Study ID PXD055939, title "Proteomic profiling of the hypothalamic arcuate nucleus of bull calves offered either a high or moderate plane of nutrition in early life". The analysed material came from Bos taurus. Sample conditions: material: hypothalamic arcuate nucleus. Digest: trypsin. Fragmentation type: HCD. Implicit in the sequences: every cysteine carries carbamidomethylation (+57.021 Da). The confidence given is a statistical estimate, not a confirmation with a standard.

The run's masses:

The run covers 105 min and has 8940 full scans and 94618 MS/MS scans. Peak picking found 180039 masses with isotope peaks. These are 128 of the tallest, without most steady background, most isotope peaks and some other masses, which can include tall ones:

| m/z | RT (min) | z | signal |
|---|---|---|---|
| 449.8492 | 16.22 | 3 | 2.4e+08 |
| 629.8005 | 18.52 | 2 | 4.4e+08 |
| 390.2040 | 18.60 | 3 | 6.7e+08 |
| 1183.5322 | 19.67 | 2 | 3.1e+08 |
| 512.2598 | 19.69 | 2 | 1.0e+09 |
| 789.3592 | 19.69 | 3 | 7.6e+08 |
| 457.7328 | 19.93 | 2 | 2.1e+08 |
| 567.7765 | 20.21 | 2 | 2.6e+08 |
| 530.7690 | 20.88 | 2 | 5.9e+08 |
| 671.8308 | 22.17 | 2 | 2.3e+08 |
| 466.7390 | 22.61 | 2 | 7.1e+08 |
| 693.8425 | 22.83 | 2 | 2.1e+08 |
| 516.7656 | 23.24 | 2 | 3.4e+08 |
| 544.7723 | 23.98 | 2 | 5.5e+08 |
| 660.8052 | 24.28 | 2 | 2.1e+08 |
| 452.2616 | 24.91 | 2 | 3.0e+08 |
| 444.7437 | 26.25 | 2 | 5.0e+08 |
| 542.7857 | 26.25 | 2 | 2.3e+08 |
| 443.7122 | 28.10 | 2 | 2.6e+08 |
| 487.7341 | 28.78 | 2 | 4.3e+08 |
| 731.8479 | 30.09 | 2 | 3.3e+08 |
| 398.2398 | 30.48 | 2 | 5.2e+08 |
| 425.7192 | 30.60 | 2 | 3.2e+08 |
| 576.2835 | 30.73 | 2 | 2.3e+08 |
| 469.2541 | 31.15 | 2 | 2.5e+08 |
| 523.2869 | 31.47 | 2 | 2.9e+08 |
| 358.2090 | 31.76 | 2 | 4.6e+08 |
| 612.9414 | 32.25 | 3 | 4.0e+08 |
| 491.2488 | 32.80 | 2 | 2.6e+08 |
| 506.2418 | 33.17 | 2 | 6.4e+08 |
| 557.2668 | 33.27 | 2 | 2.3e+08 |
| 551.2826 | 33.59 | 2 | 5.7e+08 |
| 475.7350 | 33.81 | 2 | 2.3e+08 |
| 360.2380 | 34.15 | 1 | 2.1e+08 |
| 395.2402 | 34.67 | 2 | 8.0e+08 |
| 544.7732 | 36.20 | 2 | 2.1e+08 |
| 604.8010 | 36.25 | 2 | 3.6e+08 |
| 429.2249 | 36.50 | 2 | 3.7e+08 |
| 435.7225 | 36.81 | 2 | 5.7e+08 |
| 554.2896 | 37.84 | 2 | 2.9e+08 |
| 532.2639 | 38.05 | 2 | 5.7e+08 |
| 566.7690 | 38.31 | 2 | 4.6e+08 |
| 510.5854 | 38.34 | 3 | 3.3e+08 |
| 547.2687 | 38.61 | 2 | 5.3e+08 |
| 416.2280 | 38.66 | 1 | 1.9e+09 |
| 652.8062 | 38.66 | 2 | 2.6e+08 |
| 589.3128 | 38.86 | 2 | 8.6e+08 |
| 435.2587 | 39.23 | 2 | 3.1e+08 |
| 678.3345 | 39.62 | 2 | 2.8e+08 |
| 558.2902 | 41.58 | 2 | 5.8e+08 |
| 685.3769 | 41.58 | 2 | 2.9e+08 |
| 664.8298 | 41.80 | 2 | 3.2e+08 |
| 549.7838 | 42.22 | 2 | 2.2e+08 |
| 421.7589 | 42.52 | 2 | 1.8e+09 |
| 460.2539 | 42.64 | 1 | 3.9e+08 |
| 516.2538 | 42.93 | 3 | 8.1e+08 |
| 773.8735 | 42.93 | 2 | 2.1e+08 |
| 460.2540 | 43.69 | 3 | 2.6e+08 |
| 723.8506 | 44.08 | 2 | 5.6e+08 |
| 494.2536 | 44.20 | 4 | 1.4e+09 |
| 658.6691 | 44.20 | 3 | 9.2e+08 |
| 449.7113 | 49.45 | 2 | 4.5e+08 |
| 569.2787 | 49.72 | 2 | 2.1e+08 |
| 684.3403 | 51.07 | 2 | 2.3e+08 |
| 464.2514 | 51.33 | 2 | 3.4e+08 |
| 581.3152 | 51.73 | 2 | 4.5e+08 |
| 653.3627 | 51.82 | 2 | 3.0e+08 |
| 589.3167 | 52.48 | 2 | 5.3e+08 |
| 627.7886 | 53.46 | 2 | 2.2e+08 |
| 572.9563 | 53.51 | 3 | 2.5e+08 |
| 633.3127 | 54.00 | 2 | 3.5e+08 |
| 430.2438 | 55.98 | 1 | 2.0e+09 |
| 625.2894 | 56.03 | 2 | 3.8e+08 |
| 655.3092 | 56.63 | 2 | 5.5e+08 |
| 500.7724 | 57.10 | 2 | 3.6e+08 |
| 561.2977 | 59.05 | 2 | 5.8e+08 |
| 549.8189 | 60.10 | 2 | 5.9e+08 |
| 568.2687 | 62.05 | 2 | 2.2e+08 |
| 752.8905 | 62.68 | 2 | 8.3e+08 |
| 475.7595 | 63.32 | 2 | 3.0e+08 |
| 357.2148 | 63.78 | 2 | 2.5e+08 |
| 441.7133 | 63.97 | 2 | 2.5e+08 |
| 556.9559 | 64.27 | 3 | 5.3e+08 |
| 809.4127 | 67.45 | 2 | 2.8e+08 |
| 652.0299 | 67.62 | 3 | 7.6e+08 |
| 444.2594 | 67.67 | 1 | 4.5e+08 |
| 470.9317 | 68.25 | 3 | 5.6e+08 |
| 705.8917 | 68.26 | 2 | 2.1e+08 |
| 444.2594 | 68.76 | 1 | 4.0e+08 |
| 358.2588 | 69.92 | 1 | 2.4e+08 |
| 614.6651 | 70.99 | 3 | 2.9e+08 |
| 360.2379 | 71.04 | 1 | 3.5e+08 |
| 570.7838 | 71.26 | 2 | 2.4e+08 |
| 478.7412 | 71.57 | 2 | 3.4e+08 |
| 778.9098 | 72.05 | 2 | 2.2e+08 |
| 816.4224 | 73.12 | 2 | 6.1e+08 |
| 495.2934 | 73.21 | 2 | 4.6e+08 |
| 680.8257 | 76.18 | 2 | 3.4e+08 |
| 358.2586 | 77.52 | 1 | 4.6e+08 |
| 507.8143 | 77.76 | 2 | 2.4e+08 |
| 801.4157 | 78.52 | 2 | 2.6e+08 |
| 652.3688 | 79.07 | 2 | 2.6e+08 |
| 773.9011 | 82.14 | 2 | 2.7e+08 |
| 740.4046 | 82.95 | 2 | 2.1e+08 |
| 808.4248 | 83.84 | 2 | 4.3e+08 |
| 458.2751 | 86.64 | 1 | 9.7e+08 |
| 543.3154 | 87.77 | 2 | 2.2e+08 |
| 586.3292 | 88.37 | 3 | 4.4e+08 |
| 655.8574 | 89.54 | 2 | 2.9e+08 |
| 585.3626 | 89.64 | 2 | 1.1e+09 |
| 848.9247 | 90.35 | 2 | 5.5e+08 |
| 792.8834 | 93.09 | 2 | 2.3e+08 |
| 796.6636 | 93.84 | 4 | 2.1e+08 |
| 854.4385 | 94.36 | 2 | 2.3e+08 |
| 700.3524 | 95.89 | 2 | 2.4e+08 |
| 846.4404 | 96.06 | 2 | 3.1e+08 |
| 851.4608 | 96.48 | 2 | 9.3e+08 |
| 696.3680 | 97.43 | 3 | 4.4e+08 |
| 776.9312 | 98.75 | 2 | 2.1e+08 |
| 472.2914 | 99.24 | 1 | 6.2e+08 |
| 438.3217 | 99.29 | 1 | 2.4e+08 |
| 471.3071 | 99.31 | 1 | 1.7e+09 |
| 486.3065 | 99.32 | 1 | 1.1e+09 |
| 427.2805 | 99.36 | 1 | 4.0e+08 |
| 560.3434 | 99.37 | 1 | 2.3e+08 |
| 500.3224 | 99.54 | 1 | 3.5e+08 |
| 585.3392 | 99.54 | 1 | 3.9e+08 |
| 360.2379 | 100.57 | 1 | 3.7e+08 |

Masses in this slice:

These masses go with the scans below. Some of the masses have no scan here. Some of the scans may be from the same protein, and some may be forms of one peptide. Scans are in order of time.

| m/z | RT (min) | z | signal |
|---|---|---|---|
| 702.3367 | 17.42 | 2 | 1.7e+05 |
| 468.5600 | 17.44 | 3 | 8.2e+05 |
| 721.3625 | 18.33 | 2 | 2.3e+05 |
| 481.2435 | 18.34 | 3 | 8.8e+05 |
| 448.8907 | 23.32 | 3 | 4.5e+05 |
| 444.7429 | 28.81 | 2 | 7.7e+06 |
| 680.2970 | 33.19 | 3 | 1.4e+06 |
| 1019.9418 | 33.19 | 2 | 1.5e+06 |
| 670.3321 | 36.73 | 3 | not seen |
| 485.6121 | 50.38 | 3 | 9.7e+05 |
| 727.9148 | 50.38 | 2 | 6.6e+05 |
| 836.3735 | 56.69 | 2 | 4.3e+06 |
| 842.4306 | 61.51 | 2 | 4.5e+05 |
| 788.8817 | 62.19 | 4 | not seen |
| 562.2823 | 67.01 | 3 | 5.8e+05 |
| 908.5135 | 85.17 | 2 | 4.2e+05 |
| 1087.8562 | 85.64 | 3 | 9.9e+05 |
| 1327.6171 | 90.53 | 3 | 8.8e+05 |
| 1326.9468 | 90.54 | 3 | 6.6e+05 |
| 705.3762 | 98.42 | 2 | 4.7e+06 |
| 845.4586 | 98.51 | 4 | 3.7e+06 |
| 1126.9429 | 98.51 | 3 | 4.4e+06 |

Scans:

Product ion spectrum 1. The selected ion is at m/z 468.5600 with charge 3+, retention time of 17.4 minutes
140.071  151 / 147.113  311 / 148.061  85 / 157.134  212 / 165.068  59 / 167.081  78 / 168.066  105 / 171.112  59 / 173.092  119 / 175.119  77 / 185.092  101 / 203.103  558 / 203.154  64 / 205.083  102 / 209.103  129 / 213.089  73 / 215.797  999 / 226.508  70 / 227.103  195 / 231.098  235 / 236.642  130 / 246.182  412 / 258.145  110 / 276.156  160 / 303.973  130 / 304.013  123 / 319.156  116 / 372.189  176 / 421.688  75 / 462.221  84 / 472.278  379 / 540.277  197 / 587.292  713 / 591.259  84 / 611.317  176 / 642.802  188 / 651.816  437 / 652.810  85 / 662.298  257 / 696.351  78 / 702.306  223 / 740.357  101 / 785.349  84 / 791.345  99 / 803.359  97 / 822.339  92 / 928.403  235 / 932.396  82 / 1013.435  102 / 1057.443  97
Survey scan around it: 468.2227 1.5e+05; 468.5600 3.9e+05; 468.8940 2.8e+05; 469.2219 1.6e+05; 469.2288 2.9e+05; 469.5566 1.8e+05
Ions assigned: 147.113 y1, 246.182 y2, 472.278 y4, 236.642 y4^2, 587.292 y10^2, 651.816 y11^2, 231.098 b2, 803.359 b7, 932.396 b8, 642.802 y11-H2O^2, 213.089 b2-H2O, 785.349 b7-H2O, 203.103 a2, 227.103 int(EP)
Interpretation: TEAREESEPEVK
Reliability: high, 99%

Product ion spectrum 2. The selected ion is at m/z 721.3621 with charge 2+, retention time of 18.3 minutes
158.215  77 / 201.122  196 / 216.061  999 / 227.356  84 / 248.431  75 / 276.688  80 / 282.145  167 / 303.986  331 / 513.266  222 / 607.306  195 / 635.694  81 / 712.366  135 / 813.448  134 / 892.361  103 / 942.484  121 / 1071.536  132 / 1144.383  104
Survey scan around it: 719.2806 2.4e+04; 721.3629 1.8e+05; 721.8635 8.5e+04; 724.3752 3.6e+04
Ions assigned: 513.266 y5, 813.448 y8, 942.484 y9, 1071.536 y10, 607.306 y12^2, 282.145 b3-H2O, 201.122 a2, 712.366 precursor-H2O^2
Interpretation: EVAAEETAKPGPDK
Reliability: fairly high, 90%

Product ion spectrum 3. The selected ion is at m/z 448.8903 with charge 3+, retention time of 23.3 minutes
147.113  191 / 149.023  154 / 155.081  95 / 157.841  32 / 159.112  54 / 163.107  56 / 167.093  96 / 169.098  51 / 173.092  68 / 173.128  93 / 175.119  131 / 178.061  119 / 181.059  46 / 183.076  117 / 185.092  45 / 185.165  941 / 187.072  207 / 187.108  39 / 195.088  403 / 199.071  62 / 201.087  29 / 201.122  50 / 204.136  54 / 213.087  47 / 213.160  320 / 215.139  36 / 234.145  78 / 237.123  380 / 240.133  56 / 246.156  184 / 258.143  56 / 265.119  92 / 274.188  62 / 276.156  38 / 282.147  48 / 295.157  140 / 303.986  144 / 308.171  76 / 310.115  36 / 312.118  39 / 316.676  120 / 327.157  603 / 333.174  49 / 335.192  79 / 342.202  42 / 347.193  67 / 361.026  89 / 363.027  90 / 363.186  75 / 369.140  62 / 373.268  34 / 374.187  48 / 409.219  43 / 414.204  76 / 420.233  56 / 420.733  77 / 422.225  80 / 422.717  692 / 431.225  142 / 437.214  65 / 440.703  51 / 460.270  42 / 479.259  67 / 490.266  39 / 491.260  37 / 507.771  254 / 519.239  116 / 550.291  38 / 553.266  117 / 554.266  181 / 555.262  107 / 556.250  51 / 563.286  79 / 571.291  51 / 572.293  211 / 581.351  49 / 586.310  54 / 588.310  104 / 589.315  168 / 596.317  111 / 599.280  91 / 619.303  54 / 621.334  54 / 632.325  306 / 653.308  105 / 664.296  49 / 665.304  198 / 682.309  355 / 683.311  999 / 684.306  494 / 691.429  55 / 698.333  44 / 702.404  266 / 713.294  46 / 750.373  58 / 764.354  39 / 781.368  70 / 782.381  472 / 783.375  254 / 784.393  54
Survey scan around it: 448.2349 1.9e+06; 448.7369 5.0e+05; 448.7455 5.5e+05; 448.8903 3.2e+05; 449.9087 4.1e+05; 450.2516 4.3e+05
Ions assigned: 175.119 y1, 246.156 y2, 316.676 y5^2, 374.187 y6^2, 422.717 y7^2, 479.259 y8^2, 507.771 y9^2, 572.293 y10^2, 201.087 b2, 414.204 y7-NH3^2, 563.286 y10-H2O^2, 183.076 b2-H2O, 312.118 b3-H2O, 369.140 b4-H2O, 173.092 a2
Interpretation: EAEGLPDRTEAR picked at isotope +1
Reliability: high, 99%

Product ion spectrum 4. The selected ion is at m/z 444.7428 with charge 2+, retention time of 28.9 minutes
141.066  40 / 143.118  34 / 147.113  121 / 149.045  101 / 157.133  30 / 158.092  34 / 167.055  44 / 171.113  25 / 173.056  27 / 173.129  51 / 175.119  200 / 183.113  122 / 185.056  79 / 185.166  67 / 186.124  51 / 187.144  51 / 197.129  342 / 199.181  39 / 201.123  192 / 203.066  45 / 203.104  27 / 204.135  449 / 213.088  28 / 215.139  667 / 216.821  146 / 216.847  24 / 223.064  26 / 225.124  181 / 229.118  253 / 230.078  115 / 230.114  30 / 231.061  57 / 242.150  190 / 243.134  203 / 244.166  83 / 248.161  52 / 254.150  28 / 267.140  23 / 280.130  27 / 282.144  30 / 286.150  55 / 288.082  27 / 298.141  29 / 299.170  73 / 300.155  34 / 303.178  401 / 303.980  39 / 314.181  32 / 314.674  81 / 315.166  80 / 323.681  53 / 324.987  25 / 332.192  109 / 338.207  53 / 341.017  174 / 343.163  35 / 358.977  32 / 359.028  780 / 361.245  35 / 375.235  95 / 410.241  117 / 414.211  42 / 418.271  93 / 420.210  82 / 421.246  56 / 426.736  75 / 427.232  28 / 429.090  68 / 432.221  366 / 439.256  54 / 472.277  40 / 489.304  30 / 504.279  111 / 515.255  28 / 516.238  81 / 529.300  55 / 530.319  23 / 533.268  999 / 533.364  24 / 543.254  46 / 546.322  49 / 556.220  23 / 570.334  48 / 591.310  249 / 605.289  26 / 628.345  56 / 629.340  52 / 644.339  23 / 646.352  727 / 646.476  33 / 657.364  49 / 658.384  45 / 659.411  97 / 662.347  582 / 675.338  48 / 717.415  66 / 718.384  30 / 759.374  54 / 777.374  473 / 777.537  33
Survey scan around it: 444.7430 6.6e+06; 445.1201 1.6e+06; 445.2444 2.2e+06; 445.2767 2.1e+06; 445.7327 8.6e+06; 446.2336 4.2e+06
Ions assigned: 175.119 y1, 303.178 y2, 432.221 y3, 533.268 y4, 267.140 y4^2, 646.352 y5, 323.681 y5^2, 243.134 b2, 158.092 y1-NH3, 286.150 y2-NH3, 414.211 y3-H2O, 515.255 y4-H2O, 516.238 y4-NH3, 628.345 y5-H2O, 314.674 y5-H2O^2, 315.166 y5-NH3^2, 225.124 b2-H2O, 338.207 b3-H2O, 439.256 b4-H2O, 215.139 a2
Interpretation: ELLTEQR
Reliability: fairly high, 95%
Apparently also in the isolation window: LDASESLR, 2+, precursor 445.73. Ions: 229.118 b2, 300.155 b3, 375.235 y3, 504.279 y4, 591.310 y5, 662.347 y6, 777.374 y7

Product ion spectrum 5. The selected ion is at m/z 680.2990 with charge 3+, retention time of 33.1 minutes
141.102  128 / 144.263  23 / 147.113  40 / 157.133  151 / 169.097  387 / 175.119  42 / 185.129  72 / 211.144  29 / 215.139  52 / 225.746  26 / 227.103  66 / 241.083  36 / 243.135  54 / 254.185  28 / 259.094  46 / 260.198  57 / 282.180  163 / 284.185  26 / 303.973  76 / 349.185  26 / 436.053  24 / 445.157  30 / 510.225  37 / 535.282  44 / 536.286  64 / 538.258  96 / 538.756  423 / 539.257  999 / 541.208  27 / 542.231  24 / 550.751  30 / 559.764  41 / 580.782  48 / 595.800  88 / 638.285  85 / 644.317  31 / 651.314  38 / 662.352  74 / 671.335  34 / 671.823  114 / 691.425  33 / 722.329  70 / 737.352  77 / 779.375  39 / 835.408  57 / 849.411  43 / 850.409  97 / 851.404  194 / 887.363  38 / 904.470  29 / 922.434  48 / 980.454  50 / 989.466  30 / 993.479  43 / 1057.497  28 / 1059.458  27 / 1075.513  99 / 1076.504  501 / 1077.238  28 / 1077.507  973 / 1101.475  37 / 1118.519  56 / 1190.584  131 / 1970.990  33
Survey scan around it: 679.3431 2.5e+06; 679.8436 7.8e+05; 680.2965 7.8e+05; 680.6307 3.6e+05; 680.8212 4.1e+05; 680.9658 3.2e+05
Ions assigned: 147.113 y1, 510.225 y4, 638.285 y5, 737.352 y6, 851.404 y7, 922.434 y8, 185.129 b2, 887.363 b8, 157.133 a2
Interpretation: ALEGEEEEETANVQM[+15.9949]SEK
Reliability: fairly high, 90%

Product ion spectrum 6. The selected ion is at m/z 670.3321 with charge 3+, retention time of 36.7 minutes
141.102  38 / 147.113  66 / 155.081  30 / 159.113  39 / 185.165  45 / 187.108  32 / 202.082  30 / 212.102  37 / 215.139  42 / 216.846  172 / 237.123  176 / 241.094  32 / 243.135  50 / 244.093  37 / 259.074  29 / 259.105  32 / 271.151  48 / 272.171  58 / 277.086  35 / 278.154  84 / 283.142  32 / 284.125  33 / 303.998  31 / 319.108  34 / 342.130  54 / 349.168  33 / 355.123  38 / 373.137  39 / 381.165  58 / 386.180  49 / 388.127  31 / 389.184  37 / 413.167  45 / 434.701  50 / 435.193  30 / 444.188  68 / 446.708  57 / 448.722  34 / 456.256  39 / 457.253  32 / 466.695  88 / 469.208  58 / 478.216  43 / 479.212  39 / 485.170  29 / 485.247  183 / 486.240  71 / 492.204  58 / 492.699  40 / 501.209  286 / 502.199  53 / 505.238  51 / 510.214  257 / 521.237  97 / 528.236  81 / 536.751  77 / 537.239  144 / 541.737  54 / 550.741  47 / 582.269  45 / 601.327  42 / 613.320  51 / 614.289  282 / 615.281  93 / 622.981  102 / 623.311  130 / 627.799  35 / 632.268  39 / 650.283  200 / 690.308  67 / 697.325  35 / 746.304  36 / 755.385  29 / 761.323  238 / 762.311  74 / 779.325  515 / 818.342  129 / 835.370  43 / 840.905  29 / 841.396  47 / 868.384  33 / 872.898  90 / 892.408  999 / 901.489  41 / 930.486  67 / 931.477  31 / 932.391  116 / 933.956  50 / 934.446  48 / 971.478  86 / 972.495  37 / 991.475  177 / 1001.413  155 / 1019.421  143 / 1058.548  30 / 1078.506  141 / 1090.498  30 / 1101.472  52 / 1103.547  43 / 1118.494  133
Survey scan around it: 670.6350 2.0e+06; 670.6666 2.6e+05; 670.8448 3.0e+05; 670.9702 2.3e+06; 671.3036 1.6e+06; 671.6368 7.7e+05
Ions assigned: none
Interpretation: unassigned

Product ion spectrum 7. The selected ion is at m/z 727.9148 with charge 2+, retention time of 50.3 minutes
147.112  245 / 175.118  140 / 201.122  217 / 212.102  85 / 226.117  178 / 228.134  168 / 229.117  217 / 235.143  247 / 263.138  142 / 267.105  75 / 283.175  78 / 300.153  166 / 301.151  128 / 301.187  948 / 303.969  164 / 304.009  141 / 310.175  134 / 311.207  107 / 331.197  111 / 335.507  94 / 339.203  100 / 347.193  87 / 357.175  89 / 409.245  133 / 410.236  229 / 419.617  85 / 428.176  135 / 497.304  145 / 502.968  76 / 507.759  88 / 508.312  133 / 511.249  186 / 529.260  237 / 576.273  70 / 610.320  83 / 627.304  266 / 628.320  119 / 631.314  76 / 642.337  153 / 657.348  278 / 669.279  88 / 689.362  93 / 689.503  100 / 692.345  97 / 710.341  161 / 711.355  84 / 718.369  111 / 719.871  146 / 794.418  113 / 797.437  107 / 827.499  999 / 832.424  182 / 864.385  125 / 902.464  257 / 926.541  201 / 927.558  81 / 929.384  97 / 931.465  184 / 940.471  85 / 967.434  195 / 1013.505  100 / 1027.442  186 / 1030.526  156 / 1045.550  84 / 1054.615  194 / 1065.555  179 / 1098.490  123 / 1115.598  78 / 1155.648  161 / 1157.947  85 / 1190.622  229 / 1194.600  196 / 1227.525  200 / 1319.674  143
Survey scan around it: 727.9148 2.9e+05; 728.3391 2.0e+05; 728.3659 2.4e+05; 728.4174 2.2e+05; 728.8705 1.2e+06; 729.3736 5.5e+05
Ions assigned: 147.112 y1, 331.197 y3, 827.499 y8, 1054.615 y11, 1155.648 y12, 229.117 b2, 300.153 b3, 529.260 b6, 628.320 b7, 511.249 b6-H2O, 610.320 b7-H2O, 201.122 a2, 228.134 int(GAV), 301.151 int(ATGA), 339.203 int(AVPA), 497.304 int(PASLK)
Interpretation: DLATGAVPASLKPSK
Reliability: high, 99%
Apparently also in the isolation window: VYETDNNIVVYK, 2+, precursor 728.87. Ions: 263.138 b2, 310.175 y2, 409.245 y3, 508.312 y4, 1065.555 y9, 1194.600 y10

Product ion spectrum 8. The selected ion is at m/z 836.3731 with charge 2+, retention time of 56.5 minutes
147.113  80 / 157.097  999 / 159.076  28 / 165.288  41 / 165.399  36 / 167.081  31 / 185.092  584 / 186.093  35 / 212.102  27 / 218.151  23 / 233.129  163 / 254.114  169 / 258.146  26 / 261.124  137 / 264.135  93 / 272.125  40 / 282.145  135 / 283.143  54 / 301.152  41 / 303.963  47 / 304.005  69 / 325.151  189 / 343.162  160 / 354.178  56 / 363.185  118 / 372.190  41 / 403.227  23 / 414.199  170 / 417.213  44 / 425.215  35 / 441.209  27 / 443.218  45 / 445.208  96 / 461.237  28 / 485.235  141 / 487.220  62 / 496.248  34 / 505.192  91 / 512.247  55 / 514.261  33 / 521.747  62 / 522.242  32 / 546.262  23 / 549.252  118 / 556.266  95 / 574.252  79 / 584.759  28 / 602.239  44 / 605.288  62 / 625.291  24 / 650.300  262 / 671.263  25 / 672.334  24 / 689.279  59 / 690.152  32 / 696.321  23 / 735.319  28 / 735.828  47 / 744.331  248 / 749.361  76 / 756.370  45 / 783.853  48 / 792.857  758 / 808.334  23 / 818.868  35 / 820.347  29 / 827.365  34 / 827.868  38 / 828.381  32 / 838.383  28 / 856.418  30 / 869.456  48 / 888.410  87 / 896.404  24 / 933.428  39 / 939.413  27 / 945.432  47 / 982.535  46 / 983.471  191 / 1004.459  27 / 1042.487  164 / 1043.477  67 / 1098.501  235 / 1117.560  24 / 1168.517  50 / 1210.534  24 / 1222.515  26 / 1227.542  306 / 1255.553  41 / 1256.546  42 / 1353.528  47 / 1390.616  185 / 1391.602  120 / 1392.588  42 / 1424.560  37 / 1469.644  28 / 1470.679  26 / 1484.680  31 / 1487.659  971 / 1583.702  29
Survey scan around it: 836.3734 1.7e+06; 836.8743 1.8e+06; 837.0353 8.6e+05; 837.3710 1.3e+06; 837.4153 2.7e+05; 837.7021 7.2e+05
Ions assigned: 147.113 y1, 363.185 y3, 549.252 y5, 650.300 y6, 749.361 y7, 983.471 y9, 1098.501 y10, 1227.542 y11, 1487.659 y13, 744.331 y13^2, 792.857 y14^2, 185.092 b2, 282.145 b3, 445.208 b4, 574.252 b5, 689.279 b6, 258.146 y2-H2O, 1469.644 y13-H2O, 735.319 y13-H2O^2, 783.853 y14-H2O^2, 167.081 b2-H2O, 264.135 b3-H2O, 671.263 b6-H2O, 157.097 a2, 417.213 a4, 827.365 precursor-H2O^2, 827.868 precursor-NH3^2, 159.076 int(TG), 233.129 int(PY-CO), 261.124 int(PY), 487.220 int(PPYE), 505.192 int(PYED)
Interpretation: SPPYEDFSVTGESEK
Reliability: high, 99%

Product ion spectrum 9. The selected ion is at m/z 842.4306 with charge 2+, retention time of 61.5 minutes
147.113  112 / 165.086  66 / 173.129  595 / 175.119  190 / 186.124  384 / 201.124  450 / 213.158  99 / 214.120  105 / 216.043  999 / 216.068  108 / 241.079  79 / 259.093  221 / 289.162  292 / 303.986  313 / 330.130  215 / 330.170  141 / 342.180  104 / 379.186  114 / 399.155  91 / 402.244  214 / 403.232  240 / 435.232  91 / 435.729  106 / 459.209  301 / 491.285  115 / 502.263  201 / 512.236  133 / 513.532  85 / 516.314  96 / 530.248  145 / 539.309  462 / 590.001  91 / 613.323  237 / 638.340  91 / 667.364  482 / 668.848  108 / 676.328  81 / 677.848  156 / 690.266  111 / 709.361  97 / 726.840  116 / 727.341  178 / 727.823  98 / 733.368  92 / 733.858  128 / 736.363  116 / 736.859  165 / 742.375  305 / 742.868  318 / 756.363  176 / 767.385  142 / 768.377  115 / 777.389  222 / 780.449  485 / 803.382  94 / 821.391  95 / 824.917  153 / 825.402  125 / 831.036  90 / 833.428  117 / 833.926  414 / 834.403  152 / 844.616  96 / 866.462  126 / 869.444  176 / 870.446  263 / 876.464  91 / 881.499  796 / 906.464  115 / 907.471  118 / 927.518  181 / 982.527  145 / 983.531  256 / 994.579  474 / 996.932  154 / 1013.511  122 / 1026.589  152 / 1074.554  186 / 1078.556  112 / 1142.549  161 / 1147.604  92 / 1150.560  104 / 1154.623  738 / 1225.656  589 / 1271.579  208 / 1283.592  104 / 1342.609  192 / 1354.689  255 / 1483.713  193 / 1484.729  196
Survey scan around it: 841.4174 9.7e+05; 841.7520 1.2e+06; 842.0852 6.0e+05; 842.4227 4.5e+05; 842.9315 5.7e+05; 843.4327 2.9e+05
Ions assigned: 175.119 y1, 289.162 y2, 402.244 y3, 539.309 y4, 667.364 y5, 780.449 y6, 881.499 y7, 994.579 y8, 1154.623 y9, 1225.656 y10, 613.323 y10^2, 1354.689 y11, 677.848 y11^2, 1483.713 y12, 742.375 y12^2, 201.124 b2, 330.170 b3, 459.209 b4, 530.248 b5, 690.266 b6, 668.848 y11-H2O^2, 733.368 y12-H2O^2, 733.858 y12-NH3^2, 512.236 b5-H2O, 173.129 a2, 833.428 precursor-H2O^2, 833.926 precursor-NH3^2, 259.093 int(EE), 330.130 int(EEA)
Interpretation: SIEEACLTLQHLNR
Reliability: high, 99%
Apparently also in the isolation window: TSRPENAIIYNNNEDFQIGQAK, 3+, precursor 841.41. Ions: 147.113 y1, 403.232 y4, 516.314 y5, 756.363 b7, 869.444 b8, 906.464 y8, 982.527 b9

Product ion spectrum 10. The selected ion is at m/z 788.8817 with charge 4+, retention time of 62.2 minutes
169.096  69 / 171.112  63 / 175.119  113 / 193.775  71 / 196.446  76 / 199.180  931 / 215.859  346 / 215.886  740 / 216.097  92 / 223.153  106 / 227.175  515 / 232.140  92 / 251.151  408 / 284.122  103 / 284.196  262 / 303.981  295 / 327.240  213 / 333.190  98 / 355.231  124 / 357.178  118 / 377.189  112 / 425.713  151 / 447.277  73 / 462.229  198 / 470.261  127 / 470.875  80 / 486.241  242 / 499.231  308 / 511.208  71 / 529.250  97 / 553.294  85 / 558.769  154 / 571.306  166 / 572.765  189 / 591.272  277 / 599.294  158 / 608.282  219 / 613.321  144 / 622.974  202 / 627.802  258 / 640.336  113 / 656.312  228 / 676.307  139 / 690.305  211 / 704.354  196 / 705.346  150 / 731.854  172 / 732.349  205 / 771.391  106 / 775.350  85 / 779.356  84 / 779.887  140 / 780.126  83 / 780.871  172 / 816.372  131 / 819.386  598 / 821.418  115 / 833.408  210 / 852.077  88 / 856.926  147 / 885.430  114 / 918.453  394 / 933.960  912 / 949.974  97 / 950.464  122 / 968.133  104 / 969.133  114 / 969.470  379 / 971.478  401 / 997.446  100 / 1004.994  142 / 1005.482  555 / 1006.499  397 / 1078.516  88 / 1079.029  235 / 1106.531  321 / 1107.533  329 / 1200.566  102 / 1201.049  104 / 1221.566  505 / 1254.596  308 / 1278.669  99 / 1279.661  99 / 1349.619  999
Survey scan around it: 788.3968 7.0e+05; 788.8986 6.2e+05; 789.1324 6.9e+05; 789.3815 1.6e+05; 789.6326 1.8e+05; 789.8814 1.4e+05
Ions assigned: 175.119 y1, 690.305 y6, 971.478 y9, 486.241 y9^2, 1254.596 y12, 627.802 y12^2, 856.926 y16^2, 885.430 y17^2, 933.960 y18^2, 622.974 y18^3, 969.470 y19^2, 1004.994 y20^2, 1078.516 y21^2, 1200.566 y23^2, 852.077 y25^3, 968.133 y28^3, 251.151 b2, 599.294 b5, 656.312 b6, 377.189 b7^2, 425.713 b8^2, 997.446 b9, 499.231 b9^2, 572.765 b10^2, 608.282 b11^2, 949.974 b18^2, 950.464 b28^3, 779.887 y15-NH3^2, 816.372 b16-NH3^2, 223.153 a2, 284.122 int(PGE), 613.321 int(PGHALH)
Interpretation: LHGQYGPPM[+15.9949]FAAPGHALHPGEPALGEAEER
Reliability: high, 99%
Apparently also in the isolation window: ILGADTSVDLEETGR, 2+, precursor 788.40. Ions: 227.175 b2, 232.140 y2, 284.196 b3, 333.190 y3, 355.231 b4, 462.229 y4, 470.261 b5, 571.306 b6, 591.272 y5, 704.354 y6, 819.386 y7, 918.453 y8, 1005.482 y9, 1106.531 y10, 1221.566 y11, 1349.619 y13

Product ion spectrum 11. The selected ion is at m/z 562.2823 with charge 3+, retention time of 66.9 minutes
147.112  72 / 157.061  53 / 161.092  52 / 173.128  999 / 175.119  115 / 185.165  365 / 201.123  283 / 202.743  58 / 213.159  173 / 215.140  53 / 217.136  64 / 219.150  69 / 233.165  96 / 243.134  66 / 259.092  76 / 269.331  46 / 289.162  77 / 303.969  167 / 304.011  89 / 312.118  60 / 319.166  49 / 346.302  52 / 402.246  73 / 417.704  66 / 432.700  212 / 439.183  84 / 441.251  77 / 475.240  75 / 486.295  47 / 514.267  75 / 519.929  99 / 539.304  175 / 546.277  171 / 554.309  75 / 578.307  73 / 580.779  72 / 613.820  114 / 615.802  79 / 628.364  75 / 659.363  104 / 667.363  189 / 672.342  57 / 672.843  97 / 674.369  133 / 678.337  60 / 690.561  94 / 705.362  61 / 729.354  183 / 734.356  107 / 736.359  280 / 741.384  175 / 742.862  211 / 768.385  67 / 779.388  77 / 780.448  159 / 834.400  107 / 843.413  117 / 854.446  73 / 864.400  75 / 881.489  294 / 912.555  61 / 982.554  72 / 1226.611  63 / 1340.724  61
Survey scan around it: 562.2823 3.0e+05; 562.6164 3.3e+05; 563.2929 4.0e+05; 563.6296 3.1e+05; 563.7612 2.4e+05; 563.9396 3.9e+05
Ions assigned: none
Interpretation: no reliable match

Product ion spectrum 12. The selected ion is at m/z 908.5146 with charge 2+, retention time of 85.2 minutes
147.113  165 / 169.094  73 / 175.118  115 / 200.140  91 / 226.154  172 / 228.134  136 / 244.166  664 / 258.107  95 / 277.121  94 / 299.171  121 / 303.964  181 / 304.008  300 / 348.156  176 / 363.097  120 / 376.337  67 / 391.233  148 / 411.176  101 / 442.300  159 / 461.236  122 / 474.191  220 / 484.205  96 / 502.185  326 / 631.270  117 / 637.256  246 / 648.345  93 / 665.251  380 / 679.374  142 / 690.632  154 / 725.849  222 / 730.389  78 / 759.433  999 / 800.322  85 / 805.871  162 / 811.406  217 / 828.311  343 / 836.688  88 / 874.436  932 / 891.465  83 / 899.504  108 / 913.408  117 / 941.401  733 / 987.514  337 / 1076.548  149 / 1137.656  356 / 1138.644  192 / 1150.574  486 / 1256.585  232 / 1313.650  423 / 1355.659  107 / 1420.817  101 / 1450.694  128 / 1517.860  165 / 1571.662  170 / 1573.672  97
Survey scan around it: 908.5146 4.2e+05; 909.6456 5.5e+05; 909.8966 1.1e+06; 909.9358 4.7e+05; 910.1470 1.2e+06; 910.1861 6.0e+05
Ions assigned: 147.113 y1, 442.300 y4, 1137.656 y11, 1420.817 y14, 1517.860 y15, 759.433 y15^2, 228.134 b2, 299.171 b3, 679.374 b7, 200.140 a2, 899.504 precursor-H2O^2
Interpretation: QVAPPSVPGLEAEVPVVK
Reliability: fairly high, 85%

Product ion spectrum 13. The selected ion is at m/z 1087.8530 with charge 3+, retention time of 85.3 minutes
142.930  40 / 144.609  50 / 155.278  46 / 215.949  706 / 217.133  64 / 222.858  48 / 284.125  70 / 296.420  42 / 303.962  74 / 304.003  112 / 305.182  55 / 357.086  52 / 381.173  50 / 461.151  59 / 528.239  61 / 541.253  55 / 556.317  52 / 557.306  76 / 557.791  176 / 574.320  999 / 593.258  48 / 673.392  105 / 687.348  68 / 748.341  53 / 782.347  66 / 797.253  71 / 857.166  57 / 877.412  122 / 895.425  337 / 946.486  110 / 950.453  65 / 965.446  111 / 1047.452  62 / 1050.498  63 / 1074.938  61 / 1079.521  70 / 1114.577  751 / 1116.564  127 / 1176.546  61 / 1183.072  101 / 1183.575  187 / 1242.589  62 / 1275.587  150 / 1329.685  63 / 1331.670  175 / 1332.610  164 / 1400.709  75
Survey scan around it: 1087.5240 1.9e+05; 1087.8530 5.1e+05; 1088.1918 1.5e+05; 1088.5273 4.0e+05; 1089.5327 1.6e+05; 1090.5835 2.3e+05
Ions assigned: 305.182 y3, 574.320 y6, 673.392 y7, 946.486 y10, 1114.577 y12, 557.791 y12^2, 1329.685 y14, 1400.709 y15, 1183.072 y25^2, 782.347 b7, 895.425 b8, 1275.587 b12, 1332.610 b13, 556.317 y6-H2O, 877.412 b8-H2O, 217.133 a2, 284.125 int(GPE), 1183.575 y25^2 iso1
Interpretation: FPTGTYDLPGPEGPGPFEASQPADSAVPATASK picked at isotope +2
Reliability: fairly high, 90%

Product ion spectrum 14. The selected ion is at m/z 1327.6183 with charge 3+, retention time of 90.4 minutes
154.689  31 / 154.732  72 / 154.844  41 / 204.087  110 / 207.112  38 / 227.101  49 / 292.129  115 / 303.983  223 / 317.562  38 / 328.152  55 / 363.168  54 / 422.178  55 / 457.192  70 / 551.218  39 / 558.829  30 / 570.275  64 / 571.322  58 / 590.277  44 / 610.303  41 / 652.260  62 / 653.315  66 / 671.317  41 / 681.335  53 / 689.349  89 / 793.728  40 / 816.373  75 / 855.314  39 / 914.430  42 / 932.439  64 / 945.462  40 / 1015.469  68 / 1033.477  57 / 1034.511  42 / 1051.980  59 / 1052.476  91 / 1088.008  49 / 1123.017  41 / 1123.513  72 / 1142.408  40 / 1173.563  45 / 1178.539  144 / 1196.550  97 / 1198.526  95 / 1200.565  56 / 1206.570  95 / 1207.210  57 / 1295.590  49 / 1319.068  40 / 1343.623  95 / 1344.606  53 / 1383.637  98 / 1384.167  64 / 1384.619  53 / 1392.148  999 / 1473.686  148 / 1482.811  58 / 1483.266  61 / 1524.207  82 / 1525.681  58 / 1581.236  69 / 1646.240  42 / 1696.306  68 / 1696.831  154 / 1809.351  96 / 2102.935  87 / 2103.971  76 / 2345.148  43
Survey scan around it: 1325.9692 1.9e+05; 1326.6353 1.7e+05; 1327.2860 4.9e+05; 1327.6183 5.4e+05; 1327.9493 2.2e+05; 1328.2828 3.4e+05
Ions assigned: 422.178 y3, 551.218 y4, 652.260 y5, 1198.526 y11, 2102.935 y19, 1051.980 y19^2, 1123.017 y21^2, 1343.623 y25^2, 1392.148 y26^2, 1473.686 y27^2, 1524.207 y28^2, 292.129 b3, 363.168 b4, 932.439 b9, 1033.477 b10, 1196.550 b11, 1383.637 y26-NH3^2, 914.430 b9-H2O, 1015.469 b10-H2O, 1178.539 b11-H2O, 207.112 a2, 227.101 int(PE), 328.152 int(PET), 457.192 int(PETE), 570.275 int(PETEL), 610.303 int(PPNMVA), 1052.476 y19^2 iso1, 1123.513 y21^2 iso1
Interpretation: AYGAPETELTYPPNMVAAPLAEEEHVSSATSITECDK picked at isotope +2
Reliability: fairly high, 90%

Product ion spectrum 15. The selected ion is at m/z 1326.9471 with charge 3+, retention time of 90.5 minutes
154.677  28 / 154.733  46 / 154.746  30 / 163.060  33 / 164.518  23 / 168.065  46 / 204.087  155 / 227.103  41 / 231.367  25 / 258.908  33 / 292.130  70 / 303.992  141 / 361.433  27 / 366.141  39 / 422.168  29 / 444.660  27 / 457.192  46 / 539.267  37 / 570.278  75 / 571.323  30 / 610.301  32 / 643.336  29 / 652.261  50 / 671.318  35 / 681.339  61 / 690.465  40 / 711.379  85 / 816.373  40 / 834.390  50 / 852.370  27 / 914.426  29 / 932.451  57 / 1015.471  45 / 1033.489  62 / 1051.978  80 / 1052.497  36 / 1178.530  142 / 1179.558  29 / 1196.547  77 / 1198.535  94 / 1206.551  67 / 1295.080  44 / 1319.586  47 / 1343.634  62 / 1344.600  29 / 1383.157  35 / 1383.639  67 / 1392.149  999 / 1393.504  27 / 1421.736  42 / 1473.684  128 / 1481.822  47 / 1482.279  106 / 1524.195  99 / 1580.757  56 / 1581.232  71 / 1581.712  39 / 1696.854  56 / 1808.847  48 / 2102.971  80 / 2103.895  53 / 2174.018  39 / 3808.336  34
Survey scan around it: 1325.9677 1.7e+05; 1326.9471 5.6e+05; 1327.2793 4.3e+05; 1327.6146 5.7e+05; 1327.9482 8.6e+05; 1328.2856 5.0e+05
Ions assigned: 422.168 y3, 652.261 y5, 852.370 y7, 1198.535 y11, 2102.971 y19, 1051.978 y19^2, 2174.018 y20, 1295.080 y24^2, 1343.634 y25^2, 1392.149 y26^2, 1473.684 y27^2, 1524.195 y28^2, 1580.757 y29^2, 1808.847 y33^2, 292.130 b3, 932.451 b9, 1033.489 b10, 1196.547 b11, 1383.157 y26-H2O^2, 1383.639 y26-NH3^2, 914.426 b9-H2O, 1015.471 b10-H2O, 1178.530 b11-H2O, 227.103 int(PE), 457.192 int(PETE), 539.267 int(PPNMV), 570.278 int(PETEL), 610.301 int(PPNMVA)
Interpretation: AYGAPETELTYPPNMVAAPLAEEEHVSSATSITECDK
Reliability: fairly high, 90%

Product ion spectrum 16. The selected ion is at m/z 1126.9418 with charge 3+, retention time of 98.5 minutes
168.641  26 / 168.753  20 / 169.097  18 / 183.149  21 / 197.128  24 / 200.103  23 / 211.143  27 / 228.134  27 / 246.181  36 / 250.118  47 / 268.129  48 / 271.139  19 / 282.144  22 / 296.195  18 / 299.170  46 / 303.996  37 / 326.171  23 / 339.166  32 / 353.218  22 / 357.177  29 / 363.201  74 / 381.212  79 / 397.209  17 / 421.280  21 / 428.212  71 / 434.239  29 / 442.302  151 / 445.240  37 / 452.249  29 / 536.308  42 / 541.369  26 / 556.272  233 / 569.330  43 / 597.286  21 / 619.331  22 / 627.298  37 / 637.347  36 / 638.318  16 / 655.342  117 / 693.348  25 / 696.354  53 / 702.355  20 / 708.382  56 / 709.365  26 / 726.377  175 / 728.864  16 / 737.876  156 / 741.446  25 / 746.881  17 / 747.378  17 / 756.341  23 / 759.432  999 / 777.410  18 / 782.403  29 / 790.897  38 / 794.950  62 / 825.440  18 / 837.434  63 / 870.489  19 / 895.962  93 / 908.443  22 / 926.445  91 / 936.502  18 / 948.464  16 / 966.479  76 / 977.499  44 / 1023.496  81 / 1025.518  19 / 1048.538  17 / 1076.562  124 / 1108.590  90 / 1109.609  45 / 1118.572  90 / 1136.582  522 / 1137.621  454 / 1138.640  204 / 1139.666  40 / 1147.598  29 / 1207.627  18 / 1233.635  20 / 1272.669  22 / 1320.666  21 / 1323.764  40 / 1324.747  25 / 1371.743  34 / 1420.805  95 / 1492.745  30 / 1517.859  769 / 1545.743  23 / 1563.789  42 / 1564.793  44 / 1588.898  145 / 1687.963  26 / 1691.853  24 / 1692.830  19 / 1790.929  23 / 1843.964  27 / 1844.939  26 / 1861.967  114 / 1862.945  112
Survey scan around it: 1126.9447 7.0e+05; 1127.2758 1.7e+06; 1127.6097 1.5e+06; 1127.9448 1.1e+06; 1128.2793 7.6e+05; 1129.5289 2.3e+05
Compared with scan 12, the neutral mass is about 1562.79 Da heavier. The peaks in common include that scan's y4, y14, y15 and y15^2. Shifted by that mass: that scan's b2 to 1790.929 (b18 here), b3 to 1861.967 (b19 here).
Ions assigned: 246.181 y2, 442.302 y4, 541.369 y5, 741.446 y7, 870.489 y8, 569.330 y11^2, 1323.764 y13, 1420.805 y14, 1517.859 y15, 759.432 y15^2, 1588.898 y16, 794.950 y16^2, 1687.963 y17, 1371.743 y28^2, 211.143 b2, 421.280 b4, 536.308 b5, 637.347 b6, 708.382 b7, 837.434 b8, 966.479 b9, 1023.496 b10, 1136.582 b11, 1233.635 b12, 1320.666 b13, 1492.745 b15, 1563.789 b16, 1691.853 b17, 1790.929 b18, 1861.967 b19, 948.464 b9-H2O, 1118.572 b11-H2O, 1843.964 b19-H2O, 1844.939 b19-NH3, 183.149 a2, 1108.590 a11, 169.097 int(AP), 197.128 int(VP), 200.103 int(AQ), 228.134 int(QV), 271.139 int(AAQ), 282.144 int(PPS), 296.195 int(VPV), 299.170 int(AQV), 326.171 int(PLD), 357.177 int(PSTA), 381.212 int(PPSV), 397.209 int(EGLP), 428.212 int(PSTAA), 556.272 int(PSTAAQ), 597.286 int(PGLEAE), 627.298 int(PLDTAE), 1564.793 b16 iso1
Interpretation: PLPLDTAEEGLPSTAAQVAPPSVPGLEAEVPVVK
Reliability: high, 99%

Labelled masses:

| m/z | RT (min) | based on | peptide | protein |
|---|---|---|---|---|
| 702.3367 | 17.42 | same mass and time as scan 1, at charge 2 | TEAREESEPEVK | MAP1A |
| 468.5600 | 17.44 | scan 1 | TEAREESEPEVK | MAP1A |
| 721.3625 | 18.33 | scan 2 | EVAAEETAKPGPDK | MAP1A |
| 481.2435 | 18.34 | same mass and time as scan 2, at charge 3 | EVAAEETAKPGPDK | MAP1A |
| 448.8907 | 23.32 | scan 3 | EAEGLPDRTEAR picked at isotope +1 | MAP1A |
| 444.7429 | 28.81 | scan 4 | ELLTEQR | MAP1A |
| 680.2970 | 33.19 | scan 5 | ALEGEEEEETANVQM[+15.9949]SEK | MAP1A |
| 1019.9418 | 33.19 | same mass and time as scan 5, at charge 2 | ALEGEEEEETANVQM[+15.9949]SEK | MAP1A |
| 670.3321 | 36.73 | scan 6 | unknown | - |
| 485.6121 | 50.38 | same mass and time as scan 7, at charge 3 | DLATGAVPASLKPSK | MAP1A |
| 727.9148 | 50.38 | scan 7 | DLATGAVPASLKPSK | MAP1A |
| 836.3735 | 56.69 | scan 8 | SPPYEDFSVTGESEK | MAP1A |
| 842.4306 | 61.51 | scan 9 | SIEEACLTLQHLNR | MAP1A |
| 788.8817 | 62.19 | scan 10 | LHGQYGPPM[+15.9949]FAAPGHALHPGEPALGEAEER | MAP1A |
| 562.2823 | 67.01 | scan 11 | unknown | - |
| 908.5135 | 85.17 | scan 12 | QVAPPSVPGLEAEVPVVK | MAP1A |
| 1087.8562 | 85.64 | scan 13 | FPTGTYDLPGPEGPGPFEASQPADSAVPATASK picked at isotope +2 | MAP1A |
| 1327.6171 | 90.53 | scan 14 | AYGAPETELTYPPNMVAAPLAEEEHVSSATSITECDK picked at isotope +2 | MAP1A |
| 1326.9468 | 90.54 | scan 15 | AYGAPETELTYPPNMVAAPLAEEEHVSSATSITECDK | MAP1A |
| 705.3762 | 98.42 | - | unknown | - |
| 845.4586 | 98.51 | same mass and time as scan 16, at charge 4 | PLPLDTAEEGLPSTAAQVAPPSVPGLEAEVPVVK | MAP1A |
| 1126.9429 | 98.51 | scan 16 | PLPLDTAEEGLPSTAAQVAPPSVPGLEAEVPVVK | MAP1A |

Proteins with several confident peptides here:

- Scans 1, 2, 3, 4, 5, 7, 8, 9, 10, 12, 13, 14, 15 and 16: 13 peptides of Microtubule associated protein 1A (MAP1A, A0A3Q1M9Z4). These scans cover residues 393-406, 536-550, 778-784, 788-821, 860-879, 998-1067, 1139-1153, 1167-1214 and 1273-1286 of its 3122 residues.